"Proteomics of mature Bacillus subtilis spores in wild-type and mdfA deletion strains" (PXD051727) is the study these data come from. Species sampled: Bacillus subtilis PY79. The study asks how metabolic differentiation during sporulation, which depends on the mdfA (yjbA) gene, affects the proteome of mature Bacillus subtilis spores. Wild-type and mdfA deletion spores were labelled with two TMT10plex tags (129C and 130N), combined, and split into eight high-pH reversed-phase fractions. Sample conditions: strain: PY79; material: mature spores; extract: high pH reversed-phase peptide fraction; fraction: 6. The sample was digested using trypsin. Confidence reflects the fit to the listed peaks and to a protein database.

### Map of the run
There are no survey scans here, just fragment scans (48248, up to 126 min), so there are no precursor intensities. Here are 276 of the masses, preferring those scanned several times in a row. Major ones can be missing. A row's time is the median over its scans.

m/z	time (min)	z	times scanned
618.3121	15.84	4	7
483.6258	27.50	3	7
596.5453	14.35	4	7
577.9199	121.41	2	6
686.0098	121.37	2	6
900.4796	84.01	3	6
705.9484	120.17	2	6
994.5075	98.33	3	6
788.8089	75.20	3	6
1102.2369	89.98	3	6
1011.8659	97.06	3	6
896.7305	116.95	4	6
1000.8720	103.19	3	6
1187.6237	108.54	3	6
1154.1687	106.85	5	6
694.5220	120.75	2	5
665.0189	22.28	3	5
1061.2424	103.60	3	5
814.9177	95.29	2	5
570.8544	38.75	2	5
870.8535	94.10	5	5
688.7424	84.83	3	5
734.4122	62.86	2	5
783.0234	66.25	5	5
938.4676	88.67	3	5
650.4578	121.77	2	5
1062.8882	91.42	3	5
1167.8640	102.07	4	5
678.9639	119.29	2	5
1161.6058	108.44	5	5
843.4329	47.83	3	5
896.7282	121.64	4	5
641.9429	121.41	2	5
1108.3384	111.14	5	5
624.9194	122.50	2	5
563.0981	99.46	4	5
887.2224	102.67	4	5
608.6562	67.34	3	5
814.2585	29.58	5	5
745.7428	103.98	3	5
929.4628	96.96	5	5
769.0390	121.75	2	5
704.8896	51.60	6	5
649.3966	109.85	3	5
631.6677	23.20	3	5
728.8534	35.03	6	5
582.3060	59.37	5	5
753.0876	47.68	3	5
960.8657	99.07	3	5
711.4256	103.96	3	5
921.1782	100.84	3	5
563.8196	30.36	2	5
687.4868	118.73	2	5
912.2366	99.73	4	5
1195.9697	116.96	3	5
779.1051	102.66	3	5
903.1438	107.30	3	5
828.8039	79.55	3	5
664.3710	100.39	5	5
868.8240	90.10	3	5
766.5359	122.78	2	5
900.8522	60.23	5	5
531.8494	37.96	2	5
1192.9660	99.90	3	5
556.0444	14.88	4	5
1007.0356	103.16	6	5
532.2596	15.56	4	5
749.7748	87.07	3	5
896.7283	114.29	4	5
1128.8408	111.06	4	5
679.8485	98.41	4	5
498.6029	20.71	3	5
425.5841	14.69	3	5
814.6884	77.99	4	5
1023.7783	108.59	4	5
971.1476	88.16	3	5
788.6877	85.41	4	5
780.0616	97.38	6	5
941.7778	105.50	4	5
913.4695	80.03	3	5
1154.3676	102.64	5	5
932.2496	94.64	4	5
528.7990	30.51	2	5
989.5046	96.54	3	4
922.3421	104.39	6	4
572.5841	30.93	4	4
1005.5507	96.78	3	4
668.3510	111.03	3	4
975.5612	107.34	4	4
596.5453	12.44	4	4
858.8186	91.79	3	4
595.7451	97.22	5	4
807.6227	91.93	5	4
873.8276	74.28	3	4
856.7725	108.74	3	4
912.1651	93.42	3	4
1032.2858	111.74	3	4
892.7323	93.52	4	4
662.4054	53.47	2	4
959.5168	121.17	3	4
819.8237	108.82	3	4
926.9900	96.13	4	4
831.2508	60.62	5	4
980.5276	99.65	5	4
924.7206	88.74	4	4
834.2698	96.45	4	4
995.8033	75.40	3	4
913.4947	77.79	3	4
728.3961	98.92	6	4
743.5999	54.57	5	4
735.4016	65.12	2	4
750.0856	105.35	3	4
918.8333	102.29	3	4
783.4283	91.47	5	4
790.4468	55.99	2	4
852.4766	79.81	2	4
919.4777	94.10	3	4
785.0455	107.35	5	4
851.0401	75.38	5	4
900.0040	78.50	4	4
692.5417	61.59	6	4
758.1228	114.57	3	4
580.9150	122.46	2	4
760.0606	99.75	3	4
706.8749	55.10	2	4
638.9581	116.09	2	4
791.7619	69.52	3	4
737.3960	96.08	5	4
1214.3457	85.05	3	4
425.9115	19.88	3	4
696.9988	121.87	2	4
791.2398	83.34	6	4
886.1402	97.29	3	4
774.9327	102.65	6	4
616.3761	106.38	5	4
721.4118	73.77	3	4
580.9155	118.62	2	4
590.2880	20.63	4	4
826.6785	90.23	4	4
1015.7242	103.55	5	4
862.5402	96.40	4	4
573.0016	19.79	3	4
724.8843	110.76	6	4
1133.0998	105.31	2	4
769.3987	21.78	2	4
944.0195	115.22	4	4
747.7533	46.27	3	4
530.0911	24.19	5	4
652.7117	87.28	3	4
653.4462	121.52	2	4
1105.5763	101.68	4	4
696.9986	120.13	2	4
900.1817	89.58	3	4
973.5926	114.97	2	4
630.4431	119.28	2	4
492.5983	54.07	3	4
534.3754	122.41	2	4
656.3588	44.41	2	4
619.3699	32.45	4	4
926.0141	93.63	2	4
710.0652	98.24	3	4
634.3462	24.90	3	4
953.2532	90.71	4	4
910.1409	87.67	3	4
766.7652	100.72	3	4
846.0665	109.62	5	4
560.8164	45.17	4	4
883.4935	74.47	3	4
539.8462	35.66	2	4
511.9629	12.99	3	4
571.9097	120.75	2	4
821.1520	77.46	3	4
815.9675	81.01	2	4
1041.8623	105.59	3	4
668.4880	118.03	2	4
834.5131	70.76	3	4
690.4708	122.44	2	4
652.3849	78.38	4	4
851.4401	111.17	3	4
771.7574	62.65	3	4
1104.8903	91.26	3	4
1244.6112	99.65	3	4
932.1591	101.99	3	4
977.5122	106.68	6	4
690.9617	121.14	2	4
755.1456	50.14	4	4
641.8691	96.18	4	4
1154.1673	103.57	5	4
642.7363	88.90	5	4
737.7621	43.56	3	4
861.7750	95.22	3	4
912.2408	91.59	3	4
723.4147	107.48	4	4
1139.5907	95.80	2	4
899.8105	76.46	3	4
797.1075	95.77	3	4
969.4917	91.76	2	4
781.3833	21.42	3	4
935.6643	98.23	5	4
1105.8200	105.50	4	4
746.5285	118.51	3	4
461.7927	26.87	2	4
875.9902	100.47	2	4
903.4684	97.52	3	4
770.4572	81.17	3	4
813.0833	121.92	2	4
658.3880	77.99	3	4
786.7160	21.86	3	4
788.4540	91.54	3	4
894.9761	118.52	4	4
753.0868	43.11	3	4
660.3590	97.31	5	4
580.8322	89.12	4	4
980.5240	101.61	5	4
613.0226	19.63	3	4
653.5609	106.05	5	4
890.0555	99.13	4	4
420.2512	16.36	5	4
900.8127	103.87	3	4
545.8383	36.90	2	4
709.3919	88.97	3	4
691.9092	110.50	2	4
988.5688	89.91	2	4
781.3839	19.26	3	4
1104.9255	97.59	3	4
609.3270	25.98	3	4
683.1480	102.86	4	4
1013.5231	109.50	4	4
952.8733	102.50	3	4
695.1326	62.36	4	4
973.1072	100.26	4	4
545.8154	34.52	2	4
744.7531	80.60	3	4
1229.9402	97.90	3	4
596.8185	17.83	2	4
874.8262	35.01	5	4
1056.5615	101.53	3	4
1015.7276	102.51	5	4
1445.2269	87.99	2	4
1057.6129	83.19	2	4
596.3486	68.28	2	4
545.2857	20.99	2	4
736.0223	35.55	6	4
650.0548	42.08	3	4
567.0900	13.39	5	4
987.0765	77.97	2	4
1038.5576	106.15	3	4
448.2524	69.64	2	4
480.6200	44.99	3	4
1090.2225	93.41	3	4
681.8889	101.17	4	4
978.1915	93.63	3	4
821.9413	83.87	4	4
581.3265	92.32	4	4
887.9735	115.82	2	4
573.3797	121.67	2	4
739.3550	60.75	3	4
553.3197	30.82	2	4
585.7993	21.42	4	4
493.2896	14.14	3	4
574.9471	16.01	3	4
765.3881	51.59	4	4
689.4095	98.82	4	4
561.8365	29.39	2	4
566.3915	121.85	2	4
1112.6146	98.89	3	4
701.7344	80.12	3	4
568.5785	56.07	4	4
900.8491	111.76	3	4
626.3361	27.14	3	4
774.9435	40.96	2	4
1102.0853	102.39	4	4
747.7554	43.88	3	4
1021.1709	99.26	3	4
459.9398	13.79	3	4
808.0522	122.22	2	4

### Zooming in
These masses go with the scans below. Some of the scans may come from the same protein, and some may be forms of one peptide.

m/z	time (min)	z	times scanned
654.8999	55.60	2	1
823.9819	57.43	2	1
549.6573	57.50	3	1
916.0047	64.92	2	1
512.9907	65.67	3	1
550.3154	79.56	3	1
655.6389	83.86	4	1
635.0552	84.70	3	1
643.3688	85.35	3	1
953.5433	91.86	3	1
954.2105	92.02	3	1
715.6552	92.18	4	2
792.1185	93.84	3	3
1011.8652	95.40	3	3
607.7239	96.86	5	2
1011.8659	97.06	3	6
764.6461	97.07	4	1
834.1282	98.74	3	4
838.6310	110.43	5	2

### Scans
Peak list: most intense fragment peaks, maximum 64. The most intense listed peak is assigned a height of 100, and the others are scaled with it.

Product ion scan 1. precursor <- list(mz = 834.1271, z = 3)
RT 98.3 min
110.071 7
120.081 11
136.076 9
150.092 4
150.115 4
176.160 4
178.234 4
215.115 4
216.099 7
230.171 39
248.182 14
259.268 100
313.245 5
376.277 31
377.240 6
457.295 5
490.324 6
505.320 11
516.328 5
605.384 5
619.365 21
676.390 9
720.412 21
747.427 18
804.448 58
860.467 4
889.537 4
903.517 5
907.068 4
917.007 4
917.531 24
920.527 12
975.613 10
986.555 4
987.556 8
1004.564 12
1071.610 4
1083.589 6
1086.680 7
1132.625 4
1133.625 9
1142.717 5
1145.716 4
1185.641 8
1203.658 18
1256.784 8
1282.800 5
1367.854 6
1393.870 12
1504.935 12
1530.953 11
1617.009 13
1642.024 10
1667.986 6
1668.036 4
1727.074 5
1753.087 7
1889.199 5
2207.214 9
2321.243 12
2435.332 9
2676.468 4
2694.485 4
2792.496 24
Interpretation: (+229.16)-FLEGAGLSQAITYSLTNEK(+229.16)
Estimated confidence: 99%
From: Phenylalanine--tRNA ligase beta subunit (pheT, P17922)
Assigned peaks:
* 120.081 = F immonium
* 136.076 = Y immonium
* 230.171 = intact tag
* 376.277 = y1
* 377.240 = b1
* 490.324 = b2
* 505.320 = y2
* 619.365 = b3
* 676.390 = b4
* 720.412 = y4
* 747.427 = b5
* 804.448 = b6
* 889.537 = a7
* 917.531 = b7
* 920.527 = y6
* 986.555 = b8-H2O
* 1004.564 = b8
* 1083.589 = y7
* 1132.625 = b9
* 1185.641 = b10-H2O
* 1203.658 = b10

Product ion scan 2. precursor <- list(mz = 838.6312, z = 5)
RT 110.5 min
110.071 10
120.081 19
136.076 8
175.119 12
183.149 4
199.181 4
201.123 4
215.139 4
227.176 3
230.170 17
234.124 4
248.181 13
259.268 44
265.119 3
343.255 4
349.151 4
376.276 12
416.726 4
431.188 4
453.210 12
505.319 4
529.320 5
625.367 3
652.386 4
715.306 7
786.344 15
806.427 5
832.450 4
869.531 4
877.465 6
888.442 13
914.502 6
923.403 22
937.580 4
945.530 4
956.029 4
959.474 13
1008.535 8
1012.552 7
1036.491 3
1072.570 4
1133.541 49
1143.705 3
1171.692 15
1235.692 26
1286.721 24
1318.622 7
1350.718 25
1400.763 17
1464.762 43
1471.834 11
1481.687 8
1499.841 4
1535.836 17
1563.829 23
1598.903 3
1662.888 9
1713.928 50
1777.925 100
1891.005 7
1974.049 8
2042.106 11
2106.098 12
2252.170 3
Interpretation: (+229.16)-LM(+15.99)NAGIRPHN(+0.98)NVVDITNFVLLEYGQPLHAFDYDR isolated at M+1
Estimated confidence: 90%
From: Phenylalanine--tRNA ligase beta subunit (pheT, P17922)
Assigned peaks:
* 110.071 = H immonium
* 120.081 = F immonium
* 136.076 = Y immonium
* 175.119 = y1
* 199.181 = int(LL-CO)
* 215.139 = int(IT)
* 227.176 = int(LL)
* 230.170 = intact tag
* 343.255 = b1
* 349.151 = y5-H2O^2
* 453.210 = y3
* 715.306 = y5
* 786.344 = y6
* 923.403 = y7
* 937.580 = b7-CH4SO
* 959.474 = y16-H2O^2
* 1036.491 = y8
* 1133.541 = y9
* 1171.692 = b9-CH4SO
* 1235.692 = b9
* 1286.721 = b10-CH4SO
* 1318.622 = y11
* 1350.718 = b10
* 1400.763 = b11-CH4SO
* 1464.762 = b11
* 1481.687 = y12
* 1499.841 = b12-CH4SO
* 1535.836 = a12
* 1563.829 = b12
* 1598.903 = b13-CH4SO
* 1662.888 = b13
* 1713.928 = b14-CH4SO
* 1777.925 = b14
* 1891.005 = b15
* 1974.049 = b16-H2O
* 2042.106 = b17-CH4SO
* 2106.098 = b17

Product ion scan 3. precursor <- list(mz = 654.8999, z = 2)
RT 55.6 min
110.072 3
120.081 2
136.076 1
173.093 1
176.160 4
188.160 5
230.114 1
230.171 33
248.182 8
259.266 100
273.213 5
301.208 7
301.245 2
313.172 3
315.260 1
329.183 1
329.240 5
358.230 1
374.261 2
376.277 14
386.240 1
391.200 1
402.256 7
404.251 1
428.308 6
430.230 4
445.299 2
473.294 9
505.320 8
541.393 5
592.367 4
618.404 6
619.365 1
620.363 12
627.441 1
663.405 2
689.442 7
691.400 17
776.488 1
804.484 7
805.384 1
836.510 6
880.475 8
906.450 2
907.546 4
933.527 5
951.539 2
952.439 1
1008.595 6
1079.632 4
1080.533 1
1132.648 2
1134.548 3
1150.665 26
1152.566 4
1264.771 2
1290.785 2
Interpretation: (+229.16)-ATAFAIEK(+229.16)
Estimated confidence: 99%
From: Phenylalanine--tRNA ligase beta subunit (pheT, P17922)
Assigned peaks:
* 120.081 = F immonium
* 230.171 = intact tag
* 273.213 = a1
* 301.208 = b1
* 374.261 = a2
* 376.277 = y1
* 391.200 = int(TAFA)
* 402.256 = b2
* 445.299 = a3
* 473.294 = b3
* 505.320 = y2
* 592.367 = a4
* 618.404 = y3
* 620.363 = b4
* 663.405 = a5
* 689.442 = y4
* 691.400 = b5
* 776.488 = a6
* 804.484 = b6
* 836.510 = y5
* 907.546 = y6
* 933.527 = b7
* 1008.595 = y7

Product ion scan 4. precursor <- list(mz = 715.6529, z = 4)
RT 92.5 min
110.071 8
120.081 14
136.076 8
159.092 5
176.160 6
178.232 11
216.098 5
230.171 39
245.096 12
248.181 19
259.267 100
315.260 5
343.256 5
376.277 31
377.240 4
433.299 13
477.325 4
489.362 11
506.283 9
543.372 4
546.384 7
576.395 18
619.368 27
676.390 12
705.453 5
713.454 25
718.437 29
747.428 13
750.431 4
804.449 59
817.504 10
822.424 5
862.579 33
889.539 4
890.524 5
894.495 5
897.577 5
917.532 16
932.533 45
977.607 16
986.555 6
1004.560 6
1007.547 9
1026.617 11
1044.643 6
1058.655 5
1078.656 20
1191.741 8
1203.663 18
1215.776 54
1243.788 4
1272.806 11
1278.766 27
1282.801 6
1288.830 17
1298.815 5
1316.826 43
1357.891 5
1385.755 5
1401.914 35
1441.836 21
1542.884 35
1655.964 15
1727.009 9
Interpretation: (+229.16)-FLEGAGLSQAITYSLTN(+0.98)EK(+229.16)K(+229.16) isolated at M+1
Estimated confidence: 80%
Other contenders: (+229.16)-FLEGAGLSQ(+0.98)AITYSLTN(+0.98)EK(+229.16)K(+229.16), probability 5%
The extra dalton could be deamidation or an isotope peak.
From: Phenylalanine--tRNA ligase beta subunit (pheT, P17922)
Assigned peaks for the first candidate:
* 120.081 = F immonium
* 136.076 = Y immonium
* 230.171 = intact tag
* 376.277 = y1
* 377.240 = b1
* 619.368 = b3
* 676.390 = b4
* 747.428 = b5
* 804.449 = b6
* 862.579 = y3
* 889.539 = a7
* 917.532 = b7
* 977.607 = y4
* 986.555 = b8-H2O
* 1004.560 = b8
* 1078.656 = y5
* 1191.741 = y6
* 1203.663 = b10
* 1278.766 = y7
* 1441.836 = y8
* 1542.884 = y9
* 1655.964 = y10
* 1727.009 = y11

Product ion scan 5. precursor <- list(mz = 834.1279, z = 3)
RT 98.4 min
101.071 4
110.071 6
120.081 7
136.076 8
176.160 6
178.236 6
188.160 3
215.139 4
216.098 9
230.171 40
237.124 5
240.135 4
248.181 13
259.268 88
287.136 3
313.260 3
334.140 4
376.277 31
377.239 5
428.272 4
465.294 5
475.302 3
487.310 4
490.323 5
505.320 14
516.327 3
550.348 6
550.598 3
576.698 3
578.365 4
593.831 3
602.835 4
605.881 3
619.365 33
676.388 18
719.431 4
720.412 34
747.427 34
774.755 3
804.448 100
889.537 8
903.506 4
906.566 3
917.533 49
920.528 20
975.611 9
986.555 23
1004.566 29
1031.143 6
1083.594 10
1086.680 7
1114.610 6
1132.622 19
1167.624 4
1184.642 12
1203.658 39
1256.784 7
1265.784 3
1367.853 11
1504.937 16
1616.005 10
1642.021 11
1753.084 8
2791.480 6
The same precursor as scan 1 and at about the same time. Recurring here: that scan's b8, b9, b10, y1, y2, y4, y6 and y7.
Interpretation: (+229.16)-FLEGAGLSQAITYSLTNEK(+229.16)
Estimated confidence: 99%
From: Phenylalanine--tRNA ligase beta subunit (pheT, P17922)
Assigned peaks:
* 101.071 = Q immonium
* 120.081 = F immonium
* 136.076 = Y immonium
* 215.139 = int(IT)
* 216.098 = int(SQ)
* 230.171 = intact tag
* 287.136 = int(SQA)
* 376.277 = y1
* 377.239 = b1
* 487.310 = y2-H2O
* 490.323 = b2
* 505.320 = y2
* 619.365 = b3
* 676.388 = b4
* 719.431 = a5
* 720.412 = y4
* 747.427 = b5
* 804.448 = b6
* 889.537 = a7
* 903.506 = y6-NH3
* 917.533 = b7
* 920.528 = y6
* 986.555 = b8-H2O
* 1004.566 = b8
* 1083.594 = y7
* 1114.610 = b9-H2O
* 1132.622 = b9
* 1167.624 = y8-NH3
* 1184.642 = y8
* 1203.658 = b10

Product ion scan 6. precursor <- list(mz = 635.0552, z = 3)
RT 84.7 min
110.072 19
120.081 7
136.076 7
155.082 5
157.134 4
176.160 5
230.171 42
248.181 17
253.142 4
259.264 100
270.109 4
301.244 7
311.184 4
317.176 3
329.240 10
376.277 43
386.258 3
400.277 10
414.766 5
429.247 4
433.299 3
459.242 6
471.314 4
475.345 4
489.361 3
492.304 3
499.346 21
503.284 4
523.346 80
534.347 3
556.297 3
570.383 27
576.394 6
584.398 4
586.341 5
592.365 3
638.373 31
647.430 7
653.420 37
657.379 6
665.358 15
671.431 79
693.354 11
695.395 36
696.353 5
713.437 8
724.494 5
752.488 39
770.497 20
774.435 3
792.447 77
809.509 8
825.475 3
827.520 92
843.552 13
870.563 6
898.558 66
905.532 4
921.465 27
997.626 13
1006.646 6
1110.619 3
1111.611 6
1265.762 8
Interpretation: (+229.16)-VAVATVGAVLPGN(+0.98)FK(+229.16) isolated at M+1
Estimated confidence: 90%
From: Phenylalanine--tRNA ligase beta subunit (pheT, P17922)
Assigned peaks:
* 120.081 = F immonium
* 155.082 = int(PG)
* 230.171 = intact tag
* 270.109 = int(PGN(+0.98))
* 301.244 = a1
* 329.240 = b1
* 376.277 = y1
* 400.277 = b2
* 499.346 = b3
* 523.346 = y2
* 570.383 = b4
* 638.373 = y3
* 653.420 = b5-H2O
* 671.431 = b5
* 695.395 = y4
* 752.488 = b6-H2O
* 770.497 = b6
* 792.447 = y5
* 809.509 = b7-H2O
* 827.520 = b7
* 870.563 = a8
* 898.558 = b8
* 905.532 = y6
* 997.626 = b9

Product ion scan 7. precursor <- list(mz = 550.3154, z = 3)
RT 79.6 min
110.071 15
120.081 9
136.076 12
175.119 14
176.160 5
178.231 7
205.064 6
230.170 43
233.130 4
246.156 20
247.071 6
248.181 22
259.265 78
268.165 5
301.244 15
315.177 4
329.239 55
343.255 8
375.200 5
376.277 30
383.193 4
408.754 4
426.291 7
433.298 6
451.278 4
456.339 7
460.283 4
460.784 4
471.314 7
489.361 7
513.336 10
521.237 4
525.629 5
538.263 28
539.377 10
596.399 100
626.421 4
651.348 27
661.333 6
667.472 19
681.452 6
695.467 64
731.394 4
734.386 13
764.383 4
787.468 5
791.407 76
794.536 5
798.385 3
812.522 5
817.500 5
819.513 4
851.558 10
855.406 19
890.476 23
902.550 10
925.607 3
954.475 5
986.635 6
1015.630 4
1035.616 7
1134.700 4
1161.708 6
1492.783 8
Interpretation: (+229.16)-VPLGVVGM(+15.99)IYEAR
Estimated confidence: 99%
From: Gamma-glutamyl phosphate reductase (proA, P39821)
Assigned peaks:
* 136.076 = Y immonium
* 175.119 = y1
* 205.064 = int(GM(+15.99))
* 230.170 = intact tag
* 246.156 = y2
* 268.165 = int(PLG)
* 301.244 = a1
* 329.239 = b1
* 375.200 = y3
* 426.291 = b2
* 521.237 = y4-NH3
* 538.263 = y4
* 539.377 = b3
* 596.399 = b4
* 651.348 = y5
* 667.472 = a5
* 695.467 = b5
* 734.386 = y6-CH4SO
* 791.407 = y7-CH4SO
* 794.536 = b6
* 798.385 = y6
* 851.558 = b7
* 855.406 = y7
* 890.476 = y8-CH4SO
* 954.475 = y8

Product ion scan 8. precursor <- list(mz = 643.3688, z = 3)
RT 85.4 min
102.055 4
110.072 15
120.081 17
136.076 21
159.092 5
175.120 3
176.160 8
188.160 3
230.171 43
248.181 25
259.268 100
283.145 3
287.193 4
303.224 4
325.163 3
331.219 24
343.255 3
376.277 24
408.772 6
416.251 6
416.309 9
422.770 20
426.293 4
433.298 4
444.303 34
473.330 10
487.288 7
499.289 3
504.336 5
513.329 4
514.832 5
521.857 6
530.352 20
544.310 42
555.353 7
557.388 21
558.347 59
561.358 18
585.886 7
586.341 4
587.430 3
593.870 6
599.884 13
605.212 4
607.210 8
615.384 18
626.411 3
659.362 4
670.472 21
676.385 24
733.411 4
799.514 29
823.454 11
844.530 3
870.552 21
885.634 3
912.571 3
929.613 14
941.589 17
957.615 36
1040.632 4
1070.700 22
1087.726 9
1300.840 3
Interpretation: (+229.16)-TILLEAAYFN(+0.98)GQK(+229.16) isolated at M+1
Estimated confidence: 90%
From: Phenylalanine--tRNA ligase beta subunit (pheT, P17922)
Assigned peaks:
* 102.055 = E immonium
* 120.081 = F immonium
* 136.076 = Y immonium
* 230.171 = intact tag
* 303.224 = a1
* 331.219 = b1
* 376.277 = y1
* 416.309 = a2
* 426.293 = b2-H2O
* 444.303 = b2
* 504.336 = y2
* 557.388 = b3
* 561.358 = y3
* 659.362 = y4-NH3
* 670.472 = b4
* 676.385 = y4
* 799.514 = b5
* 823.454 = y5
* 870.552 = b6
* 941.589 = b7

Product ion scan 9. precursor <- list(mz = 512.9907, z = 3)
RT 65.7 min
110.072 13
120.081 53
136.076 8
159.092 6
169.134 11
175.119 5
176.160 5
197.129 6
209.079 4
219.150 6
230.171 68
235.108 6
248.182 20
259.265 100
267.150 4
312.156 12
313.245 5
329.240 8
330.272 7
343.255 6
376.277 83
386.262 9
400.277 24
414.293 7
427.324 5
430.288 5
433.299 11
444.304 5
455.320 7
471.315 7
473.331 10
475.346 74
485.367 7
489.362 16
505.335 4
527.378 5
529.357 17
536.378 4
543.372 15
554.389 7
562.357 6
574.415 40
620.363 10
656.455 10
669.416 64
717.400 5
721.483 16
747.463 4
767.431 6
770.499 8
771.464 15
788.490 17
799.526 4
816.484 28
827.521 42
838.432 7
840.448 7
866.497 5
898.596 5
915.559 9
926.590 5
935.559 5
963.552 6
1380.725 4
Interpretation: K(+229.16)PVDFFVVK(+229.16)
Estimated confidence: 95%
From: Phenylalanine--tRNA ligase beta subunit (pheT, P17922)
Assigned peaks:
* 120.081 = F immonium
* 230.171 = intact tag
* 312.156 = int(PVD)
* 330.272 = a1
* 376.277 = y1
* 427.324 = a2
* 455.320 = b2
* 475.346 = y2
* 536.378 = b3-H2O
* 554.389 = b3
* 574.415 = y3
* 669.416 = b4
* 721.483 = y4
* 788.490 = a5
* 816.484 = b5
* 935.559 = a6
* 963.552 = b6

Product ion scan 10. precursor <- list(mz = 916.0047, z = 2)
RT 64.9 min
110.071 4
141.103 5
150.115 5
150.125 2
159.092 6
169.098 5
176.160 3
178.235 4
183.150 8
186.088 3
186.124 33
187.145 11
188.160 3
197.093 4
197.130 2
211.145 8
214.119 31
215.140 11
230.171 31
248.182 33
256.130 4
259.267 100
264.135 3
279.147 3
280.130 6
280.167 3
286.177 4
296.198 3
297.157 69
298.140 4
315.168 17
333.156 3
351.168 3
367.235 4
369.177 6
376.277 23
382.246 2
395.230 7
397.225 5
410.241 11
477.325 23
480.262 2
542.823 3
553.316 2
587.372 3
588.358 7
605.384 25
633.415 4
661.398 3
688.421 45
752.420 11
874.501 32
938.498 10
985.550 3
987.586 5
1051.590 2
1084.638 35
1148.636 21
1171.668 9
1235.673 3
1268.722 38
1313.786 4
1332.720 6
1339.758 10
Interpretation: NVTIAPSPLWM(+15.99)QTK(+229.16)
Estimated confidence: 99%
From: Phenylalanine--tRNA ligase beta subunit (pheT, P17922)
Assigned peaks:
* 159.092 = W immonium
* 186.124 = a2
* 197.093 = b2-NH3
* 214.119 = b2
* 230.171 = intact tag
* 256.130 = int(APS)
* 286.177 = int(TIA)
* 297.157 = b3-H2O
* 298.140 = b3-NH3
* 315.168 = b3
* 376.277 = y1
* 395.230 = int(PSPL)
* 397.225 = int(PLW)
* 410.241 = b4-H2O
* 477.325 = y2
* 587.372 = y3-H2O
* 588.358 = y3-NH3
* 605.384 = y3
* 688.421 = y4-CH4SO
* 752.420 = y4
* 874.501 = y5-CH4SO
* 938.498 = y5
* 987.586 = y6-CH4SO
* 1051.590 = y6
* 1084.638 = y7-CH4SO
* 1148.636 = y7
* 1171.668 = y8-CH4SO
* 1235.673 = y8
* 1268.722 = y9-CH4SO
* 1332.720 = y9
* 1339.758 = y10-CH4SO

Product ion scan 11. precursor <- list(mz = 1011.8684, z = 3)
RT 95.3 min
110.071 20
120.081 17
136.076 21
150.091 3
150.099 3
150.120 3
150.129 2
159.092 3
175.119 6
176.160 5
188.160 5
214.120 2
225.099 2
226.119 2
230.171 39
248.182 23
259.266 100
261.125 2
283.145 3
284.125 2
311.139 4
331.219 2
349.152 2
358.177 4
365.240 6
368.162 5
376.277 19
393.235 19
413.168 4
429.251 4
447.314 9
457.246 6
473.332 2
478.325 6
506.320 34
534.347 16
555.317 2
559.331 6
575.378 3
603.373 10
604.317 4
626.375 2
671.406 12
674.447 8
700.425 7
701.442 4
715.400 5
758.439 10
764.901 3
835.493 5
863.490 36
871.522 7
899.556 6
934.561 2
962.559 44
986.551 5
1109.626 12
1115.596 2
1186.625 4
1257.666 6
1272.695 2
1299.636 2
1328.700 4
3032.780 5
Interpretation: (+229.16)-YLPPYVFYGVNYAAAEDISHSAK(+229.16)
Estimated confidence: 99%
From: General stress protein 14 (ywrO, P80871)
Assigned peaks:
* 110.071 = H immonium
* 120.081 = F immonium
* 136.076 = Y immonium
* 214.120 = int(VN)
* 225.099 = int(SH)
* 230.171 = intact tag
* 261.125 = int(PY)
* 283.145 = int(FY-CO)
* 311.139 = int(FY)
* 349.152 = int(NYA)
* 358.177 = int(PPY)
* 365.240 = a1
* 368.162 = int(FYG)
* 376.277 = y1
* 393.235 = b1
* 447.314 = y2
* 457.246 = int(PPYV)
* 478.325 = a2
* 506.320 = b2
* 534.347 = y3
* 575.378 = a3
* 603.373 = b3
* 604.317 = int(PPYVF)
* 671.406 = y4
* 700.425 = b4
* 758.439 = y5
* 835.493 = a5
* 863.490 = b5
* 871.522 = y6
* 934.561 = a6
* 962.559 = b6
* 986.551 = y7
* 1109.626 = b7
* 1115.596 = y8
* 1186.625 = y9
* 1257.666 = y10
* 1272.695 = b8
* 1328.700 = y11

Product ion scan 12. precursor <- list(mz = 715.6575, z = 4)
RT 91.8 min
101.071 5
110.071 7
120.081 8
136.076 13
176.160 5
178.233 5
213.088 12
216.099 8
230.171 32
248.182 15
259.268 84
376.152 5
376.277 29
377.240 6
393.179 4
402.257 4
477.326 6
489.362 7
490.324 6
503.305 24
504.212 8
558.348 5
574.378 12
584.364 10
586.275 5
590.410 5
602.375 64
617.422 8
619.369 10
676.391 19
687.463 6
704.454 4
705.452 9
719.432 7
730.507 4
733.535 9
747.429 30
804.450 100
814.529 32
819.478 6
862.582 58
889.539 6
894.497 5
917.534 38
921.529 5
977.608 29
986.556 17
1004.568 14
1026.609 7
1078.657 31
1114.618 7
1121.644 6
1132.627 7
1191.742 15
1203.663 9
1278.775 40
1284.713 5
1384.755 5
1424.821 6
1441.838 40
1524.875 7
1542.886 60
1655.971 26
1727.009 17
Interpretation: (+229.16)-FLEGAGLSQAITYSLTN(+0.98)EK(+229.16)K(+229.16) isolated at M+1
Estimated confidence: 90%
From: Phenylalanine--tRNA ligase beta subunit (pheT, P17922)
Assigned peaks:
* 101.071 = Q immonium
* 120.081 = F immonium
* 136.076 = Y immonium
* 216.099 = int(SQ)
* 230.171 = intact tag
* 376.277 = y1
* 377.240 = b1
* 490.324 = b2
* 619.369 = b3
* 676.391 = b4
* 719.432 = a5
* 733.535 = y2
* 747.429 = b5
* 804.450 = b6
* 819.478 = y10-H2O^2
* 862.582 = y3
* 889.539 = a7
* 917.534 = b7
* 977.608 = y4
* 986.556 = b8-H2O
* 1004.568 = b8
* 1078.657 = y5
* 1114.618 = b9-H2O
* 1132.627 = b9
* 1191.742 = y6
* 1203.663 = b10
* 1278.775 = y7
* 1424.821 = y8-NH3
* 1441.838 = y8
* 1524.875 = y9-H2O
* 1542.886 = y9
* 1655.971 = y10
* 1727.009 = y11

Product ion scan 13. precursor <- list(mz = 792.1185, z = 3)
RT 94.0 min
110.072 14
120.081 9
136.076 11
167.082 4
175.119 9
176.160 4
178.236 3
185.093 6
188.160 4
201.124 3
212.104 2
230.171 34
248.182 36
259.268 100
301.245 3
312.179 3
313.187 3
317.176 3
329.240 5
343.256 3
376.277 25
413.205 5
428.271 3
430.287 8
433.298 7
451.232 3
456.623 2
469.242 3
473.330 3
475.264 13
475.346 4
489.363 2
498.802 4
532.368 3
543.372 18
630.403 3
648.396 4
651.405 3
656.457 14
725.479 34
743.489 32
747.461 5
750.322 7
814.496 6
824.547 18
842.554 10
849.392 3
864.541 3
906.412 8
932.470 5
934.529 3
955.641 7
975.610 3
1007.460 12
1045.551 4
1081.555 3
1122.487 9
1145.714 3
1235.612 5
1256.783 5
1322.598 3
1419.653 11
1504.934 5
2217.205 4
Interpretation: (+229.16)-LGFTVGEADDLLVVTVPSRR isolated at M+1
Estimated confidence: 60%
From: Phenylalanine--tRNA ligase beta subunit (pheT, P17922), if the peptide is right
Assigned peaks:
* 120.081 = F immonium
* 175.119 = y1
* 230.171 = intact tag
* 343.256 = b1
* 648.396 = b4
* 747.461 = b5
* 814.496 = y7

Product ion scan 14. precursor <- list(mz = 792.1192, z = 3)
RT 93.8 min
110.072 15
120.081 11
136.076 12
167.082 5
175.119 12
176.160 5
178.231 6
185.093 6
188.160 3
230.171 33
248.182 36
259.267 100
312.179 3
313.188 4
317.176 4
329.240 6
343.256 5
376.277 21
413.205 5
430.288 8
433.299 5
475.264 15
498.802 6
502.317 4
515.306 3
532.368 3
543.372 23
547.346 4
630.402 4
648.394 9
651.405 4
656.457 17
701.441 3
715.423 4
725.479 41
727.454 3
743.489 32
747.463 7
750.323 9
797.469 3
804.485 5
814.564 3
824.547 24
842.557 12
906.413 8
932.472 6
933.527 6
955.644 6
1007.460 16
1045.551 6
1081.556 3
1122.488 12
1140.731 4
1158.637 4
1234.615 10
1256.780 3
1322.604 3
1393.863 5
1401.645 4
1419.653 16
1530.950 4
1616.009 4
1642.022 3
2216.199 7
Interpretation: (+229.16)-LGFTVGEADDLLVVTVPSRR isolated at M+1
Estimated confidence: 90%
From: Phenylalanine--tRNA ligase beta subunit (pheT, P17922)
Assigned peaks:
* 120.081 = F immonium
* 175.119 = y1
* 230.171 = intact tag
* 343.256 = b1
* 515.306 = y4
* 547.346 = b3
* 648.394 = b4
* 715.423 = y6
* 747.463 = b5
* 797.469 = y7-NH3
* 804.485 = b6
* 933.527 = b7
* 1234.615 = b10

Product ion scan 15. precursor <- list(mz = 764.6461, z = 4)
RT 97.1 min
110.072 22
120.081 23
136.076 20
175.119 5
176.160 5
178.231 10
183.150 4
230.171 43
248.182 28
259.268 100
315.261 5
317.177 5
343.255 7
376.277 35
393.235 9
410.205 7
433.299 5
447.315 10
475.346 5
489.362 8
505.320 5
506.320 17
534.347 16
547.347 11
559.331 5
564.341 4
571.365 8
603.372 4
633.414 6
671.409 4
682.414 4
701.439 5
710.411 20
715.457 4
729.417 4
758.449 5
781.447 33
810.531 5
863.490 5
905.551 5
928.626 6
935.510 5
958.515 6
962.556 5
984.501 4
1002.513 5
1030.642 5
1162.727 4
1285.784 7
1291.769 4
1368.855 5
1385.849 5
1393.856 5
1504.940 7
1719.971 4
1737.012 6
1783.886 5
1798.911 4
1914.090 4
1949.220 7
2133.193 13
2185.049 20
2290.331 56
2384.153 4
Against scan 11, the neutral mass is about 21.97 Da heavier. Recurring here: scan 11's b2, b3, b5, b6, y1, y2, y3 and y4.
Interpretation: (+229.16)-YLPPYVFYGVNYAAAEDISHSAK(+229.16), carrying a sodium ion in place of a proton (+21.982 Da) at an undetermined site
Estimated confidence: 90%
From: General stress protein 14 (ywrO, P80871)
Assigned peaks:
* 110.072 = H immonium
* 120.081 = F immonium
* 136.076 = Y immonium
* 230.171 = intact tag
* 376.277 = y1
* 393.235 = b1
* 447.315 = y2
* 506.320 = b2
* 534.347 = y3
* 603.372 = b3
* 671.409 = y4
* 682.414 = b4-H2O
* 863.490 = b5
* 962.556 = b6
* 1783.886 = y15
* 2185.049 = b17

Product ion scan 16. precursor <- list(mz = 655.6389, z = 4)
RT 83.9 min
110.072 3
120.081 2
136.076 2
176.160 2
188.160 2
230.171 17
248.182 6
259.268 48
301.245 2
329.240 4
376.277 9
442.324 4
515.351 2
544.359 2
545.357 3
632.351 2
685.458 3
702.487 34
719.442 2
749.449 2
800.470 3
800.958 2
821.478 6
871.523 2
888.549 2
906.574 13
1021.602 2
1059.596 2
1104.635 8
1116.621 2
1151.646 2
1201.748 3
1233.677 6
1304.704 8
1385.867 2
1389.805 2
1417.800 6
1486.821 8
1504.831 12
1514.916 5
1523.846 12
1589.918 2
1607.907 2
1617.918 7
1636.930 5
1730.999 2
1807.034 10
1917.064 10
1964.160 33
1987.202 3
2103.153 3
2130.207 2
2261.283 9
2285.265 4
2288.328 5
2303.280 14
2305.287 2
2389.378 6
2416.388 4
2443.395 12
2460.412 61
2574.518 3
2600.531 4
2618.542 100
Interpretation: (+229.16)-TTAEK(+229.16)DEALSLIAN(+0.98)GLRK(+229.16) isolated at M+1
Estimated confidence: 90%
From: Gamma-glutamyl phosphate reductase (proA, P39821)
Assigned peaks:
* 230.171 = intact tag
* 376.277 = y1
* 515.351 = y2-NH3
* 632.351 = b4
* 685.458 = y4-NH3
* 702.487 = y4
* 749.449 = y12-NH3^2
* 871.523 = y6-NH3
* 888.549 = y6
* 1104.635 = b6
* 1201.748 = y9
* 1233.677 = b7
* 1304.704 = b8
* 1385.867 = y11
* 1389.805 = a9
* 1417.800 = b9
* 1486.821 = b10-H2O
* 1504.831 = b10
* 1514.916 = y12
* 1589.918 = a11
* 1617.918 = b11
* 1730.999 = b12
* 1917.064 = b14
* 1987.202 = y14
* 2288.328 = y17
* 2618.542 = precursor

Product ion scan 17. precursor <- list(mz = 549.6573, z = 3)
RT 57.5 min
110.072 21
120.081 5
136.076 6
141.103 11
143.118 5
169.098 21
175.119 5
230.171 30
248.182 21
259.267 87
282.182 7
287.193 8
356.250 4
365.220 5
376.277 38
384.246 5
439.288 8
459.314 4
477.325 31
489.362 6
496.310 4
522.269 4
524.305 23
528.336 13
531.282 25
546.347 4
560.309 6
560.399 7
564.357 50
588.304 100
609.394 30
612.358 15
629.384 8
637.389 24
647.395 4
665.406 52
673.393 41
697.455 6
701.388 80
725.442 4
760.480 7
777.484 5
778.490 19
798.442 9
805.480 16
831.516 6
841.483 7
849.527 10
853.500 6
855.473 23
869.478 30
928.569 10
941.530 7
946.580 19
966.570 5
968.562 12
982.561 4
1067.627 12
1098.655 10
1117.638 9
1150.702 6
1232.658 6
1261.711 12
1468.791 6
Interpretation: (+229.16)-GPM(+15.99)GLPALTSTK(+229.16)
Estimated confidence: 99%
From: Gamma-glutamyl phosphate reductase (proA, P39821)
Assigned peaks:
* 141.103 = int(PA-CO)
* 169.098 = int(PA)
* 230.171 = intact tag
* 282.182 = int(LPA)
* 287.193 = b1
* 356.250 = a2
* 376.277 = y1
* 384.246 = b2
* 459.314 = y2-H2O
* 477.325 = y2
* 524.305 = b4-CH4SO
* 531.282 = b3
* 546.347 = y3-H2O
* 560.309 = a4
* 564.357 = y3
* 588.304 = b4
* 637.389 = b5-CH4SO
* 647.395 = y4-H2O
* 665.406 = y4
* 673.393 = a5
* 701.388 = b5
* 760.480 = y5-H2O
* 778.490 = y5
* 798.442 = b6
* 805.480 = b7-CH4SO
* 831.516 = y6-H2O
* 841.483 = a7
* 849.527 = y6
* 869.478 = b7
* 928.569 = y7-H2O
* 946.580 = y7
* 982.561 = b8

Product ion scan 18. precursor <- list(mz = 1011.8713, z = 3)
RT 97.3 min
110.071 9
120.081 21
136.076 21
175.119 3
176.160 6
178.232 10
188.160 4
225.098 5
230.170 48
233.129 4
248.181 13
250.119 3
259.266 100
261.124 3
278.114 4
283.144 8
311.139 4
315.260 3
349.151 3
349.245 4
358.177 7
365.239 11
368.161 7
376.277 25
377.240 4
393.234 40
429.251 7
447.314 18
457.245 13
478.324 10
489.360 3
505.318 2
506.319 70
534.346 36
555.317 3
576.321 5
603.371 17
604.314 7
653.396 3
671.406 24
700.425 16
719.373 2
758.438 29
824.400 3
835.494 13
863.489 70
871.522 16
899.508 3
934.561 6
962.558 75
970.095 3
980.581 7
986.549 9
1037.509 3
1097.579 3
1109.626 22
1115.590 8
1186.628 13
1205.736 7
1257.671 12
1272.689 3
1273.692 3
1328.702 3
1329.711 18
Same precursor as scan 11, but 2 min later. The peaks in common include scan 11's y4, y5, y6, y7, y8, y9, y10 and y11.
Interpretation: (+229.16)-YLPPYVFYGVNYAAAEDISHSAK(+229.16)
Estimated confidence: 90%
From: General stress protein 14 (ywrO, P80871)
Assigned peaks:
* 110.071 = H immonium
* 120.081 = F immonium
* 136.076 = Y immonium
* 225.098 = int(SH)
* 230.170 = intact tag
* 233.129 = int(PY-CO)
* 250.119 = int(NY-CO)
* 261.124 = int(PY)
* 278.114 = int(NY)
* 283.144 = int(FY-CO)
* 311.139 = int(FY)
* 349.151 = int(NYA)
* 358.177 = int(PPY)
* 365.239 = a1
* 368.161 = int(FYG)
* 376.277 = y1
* 393.234 = b1
* 447.314 = y2
* 457.245 = int(PPYV)
* 478.324 = a2
* 506.319 = b2
* 534.346 = y3
* 603.371 = b3
* 604.314 = int(PPYVF)
* 653.396 = y4-H2O
* 671.406 = y4
* 700.425 = b4
* 758.438 = y5
* 835.494 = a5
* 863.489 = b5
* 871.522 = y6
* 934.561 = a6
* 962.558 = b6
* 986.549 = y7
* 1097.579 = y8-H2O
* 1109.626 = b7
* 1115.590 = y8
* 1186.628 = y9
* 1257.671 = y10
* 1272.689 = b8
* 1273.692 = b8 13C
* 1328.702 = y11
* 1329.711 = b9

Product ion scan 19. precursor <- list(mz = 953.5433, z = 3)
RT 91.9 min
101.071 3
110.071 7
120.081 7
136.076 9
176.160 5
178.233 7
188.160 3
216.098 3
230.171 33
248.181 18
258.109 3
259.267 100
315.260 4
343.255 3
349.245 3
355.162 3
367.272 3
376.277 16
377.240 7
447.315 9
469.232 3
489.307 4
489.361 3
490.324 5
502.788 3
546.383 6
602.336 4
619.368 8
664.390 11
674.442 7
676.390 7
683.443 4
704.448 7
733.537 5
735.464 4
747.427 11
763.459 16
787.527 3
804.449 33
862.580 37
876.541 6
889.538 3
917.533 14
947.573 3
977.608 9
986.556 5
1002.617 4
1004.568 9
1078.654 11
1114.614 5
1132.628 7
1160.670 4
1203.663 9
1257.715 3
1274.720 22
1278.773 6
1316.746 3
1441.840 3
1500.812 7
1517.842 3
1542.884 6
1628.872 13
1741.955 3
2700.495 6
Compared with scan 5, this peptide measures about 358.25 Da heavier. Shared peaks include scan 5's b4, b5, b6, b7, b8, b9, b10 and y1. Moved by the same mass: scan 5's y4 to 1078.654 (y5 here), y6 to 1278.773 (y7 here), y7 to 1441.840 (y8 here), y8 to 1542.884 (y9 here).
Interpretation: (+229.16)-FLEGAGLSQAITYSLTN(+0.98)EK(+229.16)K(+229.16)
Estimated confidence: 99%
From: Phenylalanine--tRNA ligase beta subunit (pheT, P17922)
Assigned peaks:
* 101.071 = Q immonium
* 120.081 = F immonium
* 136.076 = Y immonium
* 216.098 = int(SQ)
* 230.171 = intact tag
* 258.109 = int(EGA)
* 349.245 = a1
* 367.272 = y2^2
* 376.277 = y1
* 377.240 = b1
* 489.307 = y4^2
* 490.324 = b2
* 602.336 = int(N(+0.98)EK(+229.16))
* 619.368 = b3
* 676.390 = b4
* 733.537 = y2
* 747.427 = b5
* 804.449 = b6
* 862.580 = y3
* 889.538 = a7
* 917.533 = b7
* 977.608 = y4
* 986.556 = b8-H2O
* 1004.568 = b8
* 1078.654 = y5
* 1114.614 = b9-H2O
* 1132.628 = b9
* 1203.663 = b10
* 1278.773 = y7
* 1316.746 = b11
* 1441.840 = y8
* 1542.884 = y9

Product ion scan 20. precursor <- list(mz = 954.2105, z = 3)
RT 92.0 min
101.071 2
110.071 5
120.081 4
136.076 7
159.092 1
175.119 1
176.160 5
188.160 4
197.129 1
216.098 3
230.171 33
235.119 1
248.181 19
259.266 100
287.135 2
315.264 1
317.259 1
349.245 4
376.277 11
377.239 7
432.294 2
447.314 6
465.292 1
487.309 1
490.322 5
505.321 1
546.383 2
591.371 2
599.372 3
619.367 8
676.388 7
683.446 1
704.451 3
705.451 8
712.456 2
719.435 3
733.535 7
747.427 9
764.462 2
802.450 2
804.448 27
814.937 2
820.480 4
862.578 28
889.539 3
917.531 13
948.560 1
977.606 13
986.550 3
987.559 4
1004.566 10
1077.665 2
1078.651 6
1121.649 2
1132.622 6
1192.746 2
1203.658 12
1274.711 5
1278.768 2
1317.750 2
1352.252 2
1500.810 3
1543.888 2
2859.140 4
Interpretation: (+229.16)-FLEGAGLSQAITYSLTN(+0.98)EK(+229.16)K(+229.16) isolated at M+2
Estimated confidence: 90%
From: Phenylalanine--tRNA ligase beta subunit (pheT, P17922)
Assigned peaks:
* 101.071 = Q immonium
* 120.081 = F immonium
* 136.076 = Y immonium
* 216.098 = int(SQ)
* 230.171 = intact tag
* 287.135 = int(SQA)
* 349.245 = a1
* 376.277 = y1
* 377.239 = b1
* 487.309 = int(EK(+229.16))
* 490.322 = b2
* 591.371 = a3
* 619.367 = b3
* 676.388 = b4
* 719.435 = a5
* 733.535 = y2
* 747.427 = b5
* 804.448 = b6
* 862.578 = y3
* 889.539 = a7
* 917.531 = b7
* 977.606 = y4
* 986.550 = b8-H2O
* 987.559 = b8-H2O 13C
* 1004.566 = b8
* 1078.651 = y5
* 1132.622 = b9
* 1203.658 = b10
* 1278.768 = y7

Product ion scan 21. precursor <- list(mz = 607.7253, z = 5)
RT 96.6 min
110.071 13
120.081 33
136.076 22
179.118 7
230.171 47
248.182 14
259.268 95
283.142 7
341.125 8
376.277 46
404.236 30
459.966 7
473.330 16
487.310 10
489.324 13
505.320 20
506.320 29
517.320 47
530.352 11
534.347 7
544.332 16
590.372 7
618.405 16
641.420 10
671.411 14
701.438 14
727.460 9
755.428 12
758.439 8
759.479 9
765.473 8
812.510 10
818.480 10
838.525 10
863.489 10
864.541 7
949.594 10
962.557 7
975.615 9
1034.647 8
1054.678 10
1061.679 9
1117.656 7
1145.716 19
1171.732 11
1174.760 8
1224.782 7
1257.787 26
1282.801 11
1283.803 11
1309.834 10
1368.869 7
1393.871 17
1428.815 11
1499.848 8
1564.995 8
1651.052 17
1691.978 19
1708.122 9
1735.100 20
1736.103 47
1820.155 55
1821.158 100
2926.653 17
Interpretation: (+229.16)-YLPPYVFYGVNYAAAEDISHSAK(+229.16) isolated at M+1
Estimated confidence: 85%
From: General stress protein 14 (ywrO, P80871)
Assigned peaks:
* 110.071 = H immonium
* 120.081 = F immonium
* 136.076 = Y immonium
* 230.171 = intact tag
* 376.277 = y1
* 506.320 = b2
* 517.320 = y3-NH3
* 534.347 = y3
* 671.411 = y4
* 758.439 = y5
* 863.489 = b5
* 962.557 = b6

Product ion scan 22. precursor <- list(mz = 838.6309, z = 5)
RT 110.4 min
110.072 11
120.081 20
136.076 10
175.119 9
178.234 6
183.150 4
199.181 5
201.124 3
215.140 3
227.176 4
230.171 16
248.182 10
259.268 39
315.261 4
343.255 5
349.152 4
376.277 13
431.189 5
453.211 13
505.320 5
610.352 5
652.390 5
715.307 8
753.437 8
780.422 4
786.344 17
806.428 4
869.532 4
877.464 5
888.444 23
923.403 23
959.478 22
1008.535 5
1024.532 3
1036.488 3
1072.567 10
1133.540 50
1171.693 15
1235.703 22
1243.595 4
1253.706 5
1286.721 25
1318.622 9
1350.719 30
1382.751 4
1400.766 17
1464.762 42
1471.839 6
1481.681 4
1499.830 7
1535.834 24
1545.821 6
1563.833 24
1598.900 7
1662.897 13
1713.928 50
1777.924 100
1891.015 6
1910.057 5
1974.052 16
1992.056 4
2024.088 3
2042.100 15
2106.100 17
Interpretation: (+229.16)-LM(+15.99)NAGIRPHN(+0.98)NVVDITNFVLLEYGQPLHAFDYDR isolated at M+1
Estimated confidence: 90%
From: Phenylalanine--tRNA ligase beta subunit (pheT, P17922)
Assigned peaks:
* 110.072 = H immonium
* 120.081 = F immonium
* 136.076 = Y immonium
* 175.119 = y1
* 199.181 = int(LL-CO)
* 215.140 = int(IT)
* 227.176 = int(LL)
* 230.171 = intact tag
* 315.261 = a1
* 343.255 = b1
* 349.152 = y5-H2O^2
* 453.211 = y3
* 715.307 = y5
* 786.344 = y6
* 923.403 = y7
* 959.478 = y16-H2O^2
* 1036.488 = y8
* 1133.540 = y9
* 1171.693 = b9-CH4SO
* 1235.703 = b9
* 1243.595 = y10-H2O
* 1286.721 = b10-CH4SO
* 1318.622 = y11
* 1350.719 = b10
* 1400.766 = b11-CH4SO
* 1464.762 = b11
* 1481.681 = y12
* 1499.830 = b12-CH4SO
* 1535.834 = a12
* 1545.821 = b12-H2O
* 1563.833 = b12
* 1598.900 = b13-CH4SO
* 1662.897 = b13
* 1713.928 = b14-CH4SO
* 1777.924 = b14
* 1891.015 = b15
* 1974.052 = b16-H2O
* 1992.056 = b16
* 2042.100 = b17-CH4SO
* 2106.100 = b17

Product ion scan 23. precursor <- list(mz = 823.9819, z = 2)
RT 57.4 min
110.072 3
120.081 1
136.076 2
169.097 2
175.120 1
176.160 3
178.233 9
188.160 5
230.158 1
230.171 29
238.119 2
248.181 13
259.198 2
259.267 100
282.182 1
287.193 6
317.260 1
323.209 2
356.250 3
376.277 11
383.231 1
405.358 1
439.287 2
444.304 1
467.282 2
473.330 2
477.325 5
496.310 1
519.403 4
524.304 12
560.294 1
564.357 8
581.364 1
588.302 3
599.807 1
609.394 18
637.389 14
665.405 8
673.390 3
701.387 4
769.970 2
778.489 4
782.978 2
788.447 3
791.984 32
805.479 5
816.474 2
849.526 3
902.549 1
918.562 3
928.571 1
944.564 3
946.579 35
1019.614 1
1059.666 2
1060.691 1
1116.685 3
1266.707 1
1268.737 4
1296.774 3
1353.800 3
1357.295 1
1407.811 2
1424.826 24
The same neutral mass as scan 17, at another charge and at about the same time. Recurring here: scan 17's b5, y1, y2, y3, y4, y5, y6 and y7.
Interpretation: (+229.16)-GPM(+15.99)GLPALTSTK(+229.16)
Estimated confidence: 99%
From: Gamma-glutamyl phosphate reductase (proA, P39821)
Assigned peaks:
* 230.171 = intact tag
* 259.198 = a1
* 282.182 = int(LPA)
* 287.193 = b1
* 356.250 = a2
* 376.277 = y1
* 383.231 = int(PALT)
* 467.282 = b3-CH4SO
* 477.325 = y2
* 524.304 = b4-CH4SO
* 564.357 = y3
* 588.302 = b4
* 637.389 = b5-CH4SO
* 665.405 = y4
* 673.390 = a5
* 701.387 = b5
* 778.489 = y5
* 791.984 = precursor-CH4SO^2
* 805.479 = b7-CH4SO
* 849.526 = y6
* 918.562 = b8-CH4SO
* 928.571 = y7-H2O
* 946.579 = y7
* 1019.614 = b9-CH4SO
* 1059.666 = y8
* 1116.685 = y9
* 1296.774 = y11-CH4SO

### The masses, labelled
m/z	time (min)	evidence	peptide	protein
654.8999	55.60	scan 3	(+229.16)-ATAFAIEK(+229.16)	pheT
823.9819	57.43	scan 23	(+229.16)-GPM(+15.99)GLPALTSTK(+229.16)	proA
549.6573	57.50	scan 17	(+229.16)-GPM(+15.99)GLPALTSTK(+229.16)	proA
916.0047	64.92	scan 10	NVTIAPSPLWM(+15.99)QTK(+229.16)	pheT
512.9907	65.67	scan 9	K(+229.16)PVDFFVVK(+229.16)	pheT
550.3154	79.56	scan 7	(+229.16)-VPLGVVGM(+15.99)IYEAR	proA
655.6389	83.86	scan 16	(+229.16)-TTAEK(+229.16)DEALSLIAN(+0.98)GLRK(+229.16) isolated at M+1	proA
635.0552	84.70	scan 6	(+229.16)-VAVATVGAVLPGN(+0.98)FK(+229.16) isolated at M+1	pheT
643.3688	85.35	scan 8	(+229.16)-TILLEAAYFN(+0.98)GQK(+229.16) isolated at M+1	pheT
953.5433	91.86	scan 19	(+229.16)-FLEGAGLSQAITYSLTN(+0.98)EK(+229.16)K(+229.16)	pheT
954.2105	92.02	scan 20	(+229.16)-FLEGAGLSQAITYSLTN(+0.98)EK(+229.16)K(+229.16) isolated at M+2	pheT
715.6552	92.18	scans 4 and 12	(+229.16)-FLEGAGLSQAITYSLTN(+0.98)EK(+229.16)K(+229.16) isolated at M+1	pheT
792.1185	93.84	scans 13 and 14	(+229.16)-LGFTVGEADDLLVVTVPSRR isolated at M+1	pheT
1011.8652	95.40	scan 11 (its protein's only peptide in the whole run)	(+229.16)-YLPPYVFYGVNYAAAEDISHSAK(+229.16)	ywrO (rests on one peptide)
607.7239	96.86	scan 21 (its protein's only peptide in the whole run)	(+229.16)-YLPPYVFYGVNYAAAEDISHSAK(+229.16) isolated at M+1	ywrO (rests on one peptide)
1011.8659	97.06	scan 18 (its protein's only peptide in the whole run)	(+229.16)-YLPPYVFYGVNYAAAEDISHSAK(+229.16)	ywrO (rests on one peptide)
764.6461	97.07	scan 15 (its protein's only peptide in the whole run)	(+229.16)-YLPPYVFYGVNYAAAEDISHSAK(+229.16), carrying a sodium ion in place of a proton (+21.982 Da) at an undetermined site	ywrO (rests on one peptide)
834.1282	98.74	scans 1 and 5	(+229.16)-FLEGAGLSQAITYSLTNEK(+229.16)	pheT
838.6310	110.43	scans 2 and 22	(+229.16)-LM(+15.99)NAGIRPHN(+0.98)NVVDITNFVLLEYGQPLHAFDYDR isolated at M+1	pheT

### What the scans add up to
- Scans 1, 2, 3, 4, 5, 6, 8, 9, 10, 12, 14, 19, 20 and 22: 9 peptides of Phenylalanine--tRNA ligase beta subunit (pheT, P17922). These scans cover residues 91-105, 232-279, 339-351, 441-460, 509-536 and 618-626 of its 804 residues. Scan 13 may belong here too.
- Scans 7, 16, 17 and 23: 3 peptides of Gamma-glutamyl phosphate reductase (proA, P39821). These scans cover residues 22-39, 112-124 and 393-404 of its 415 residues.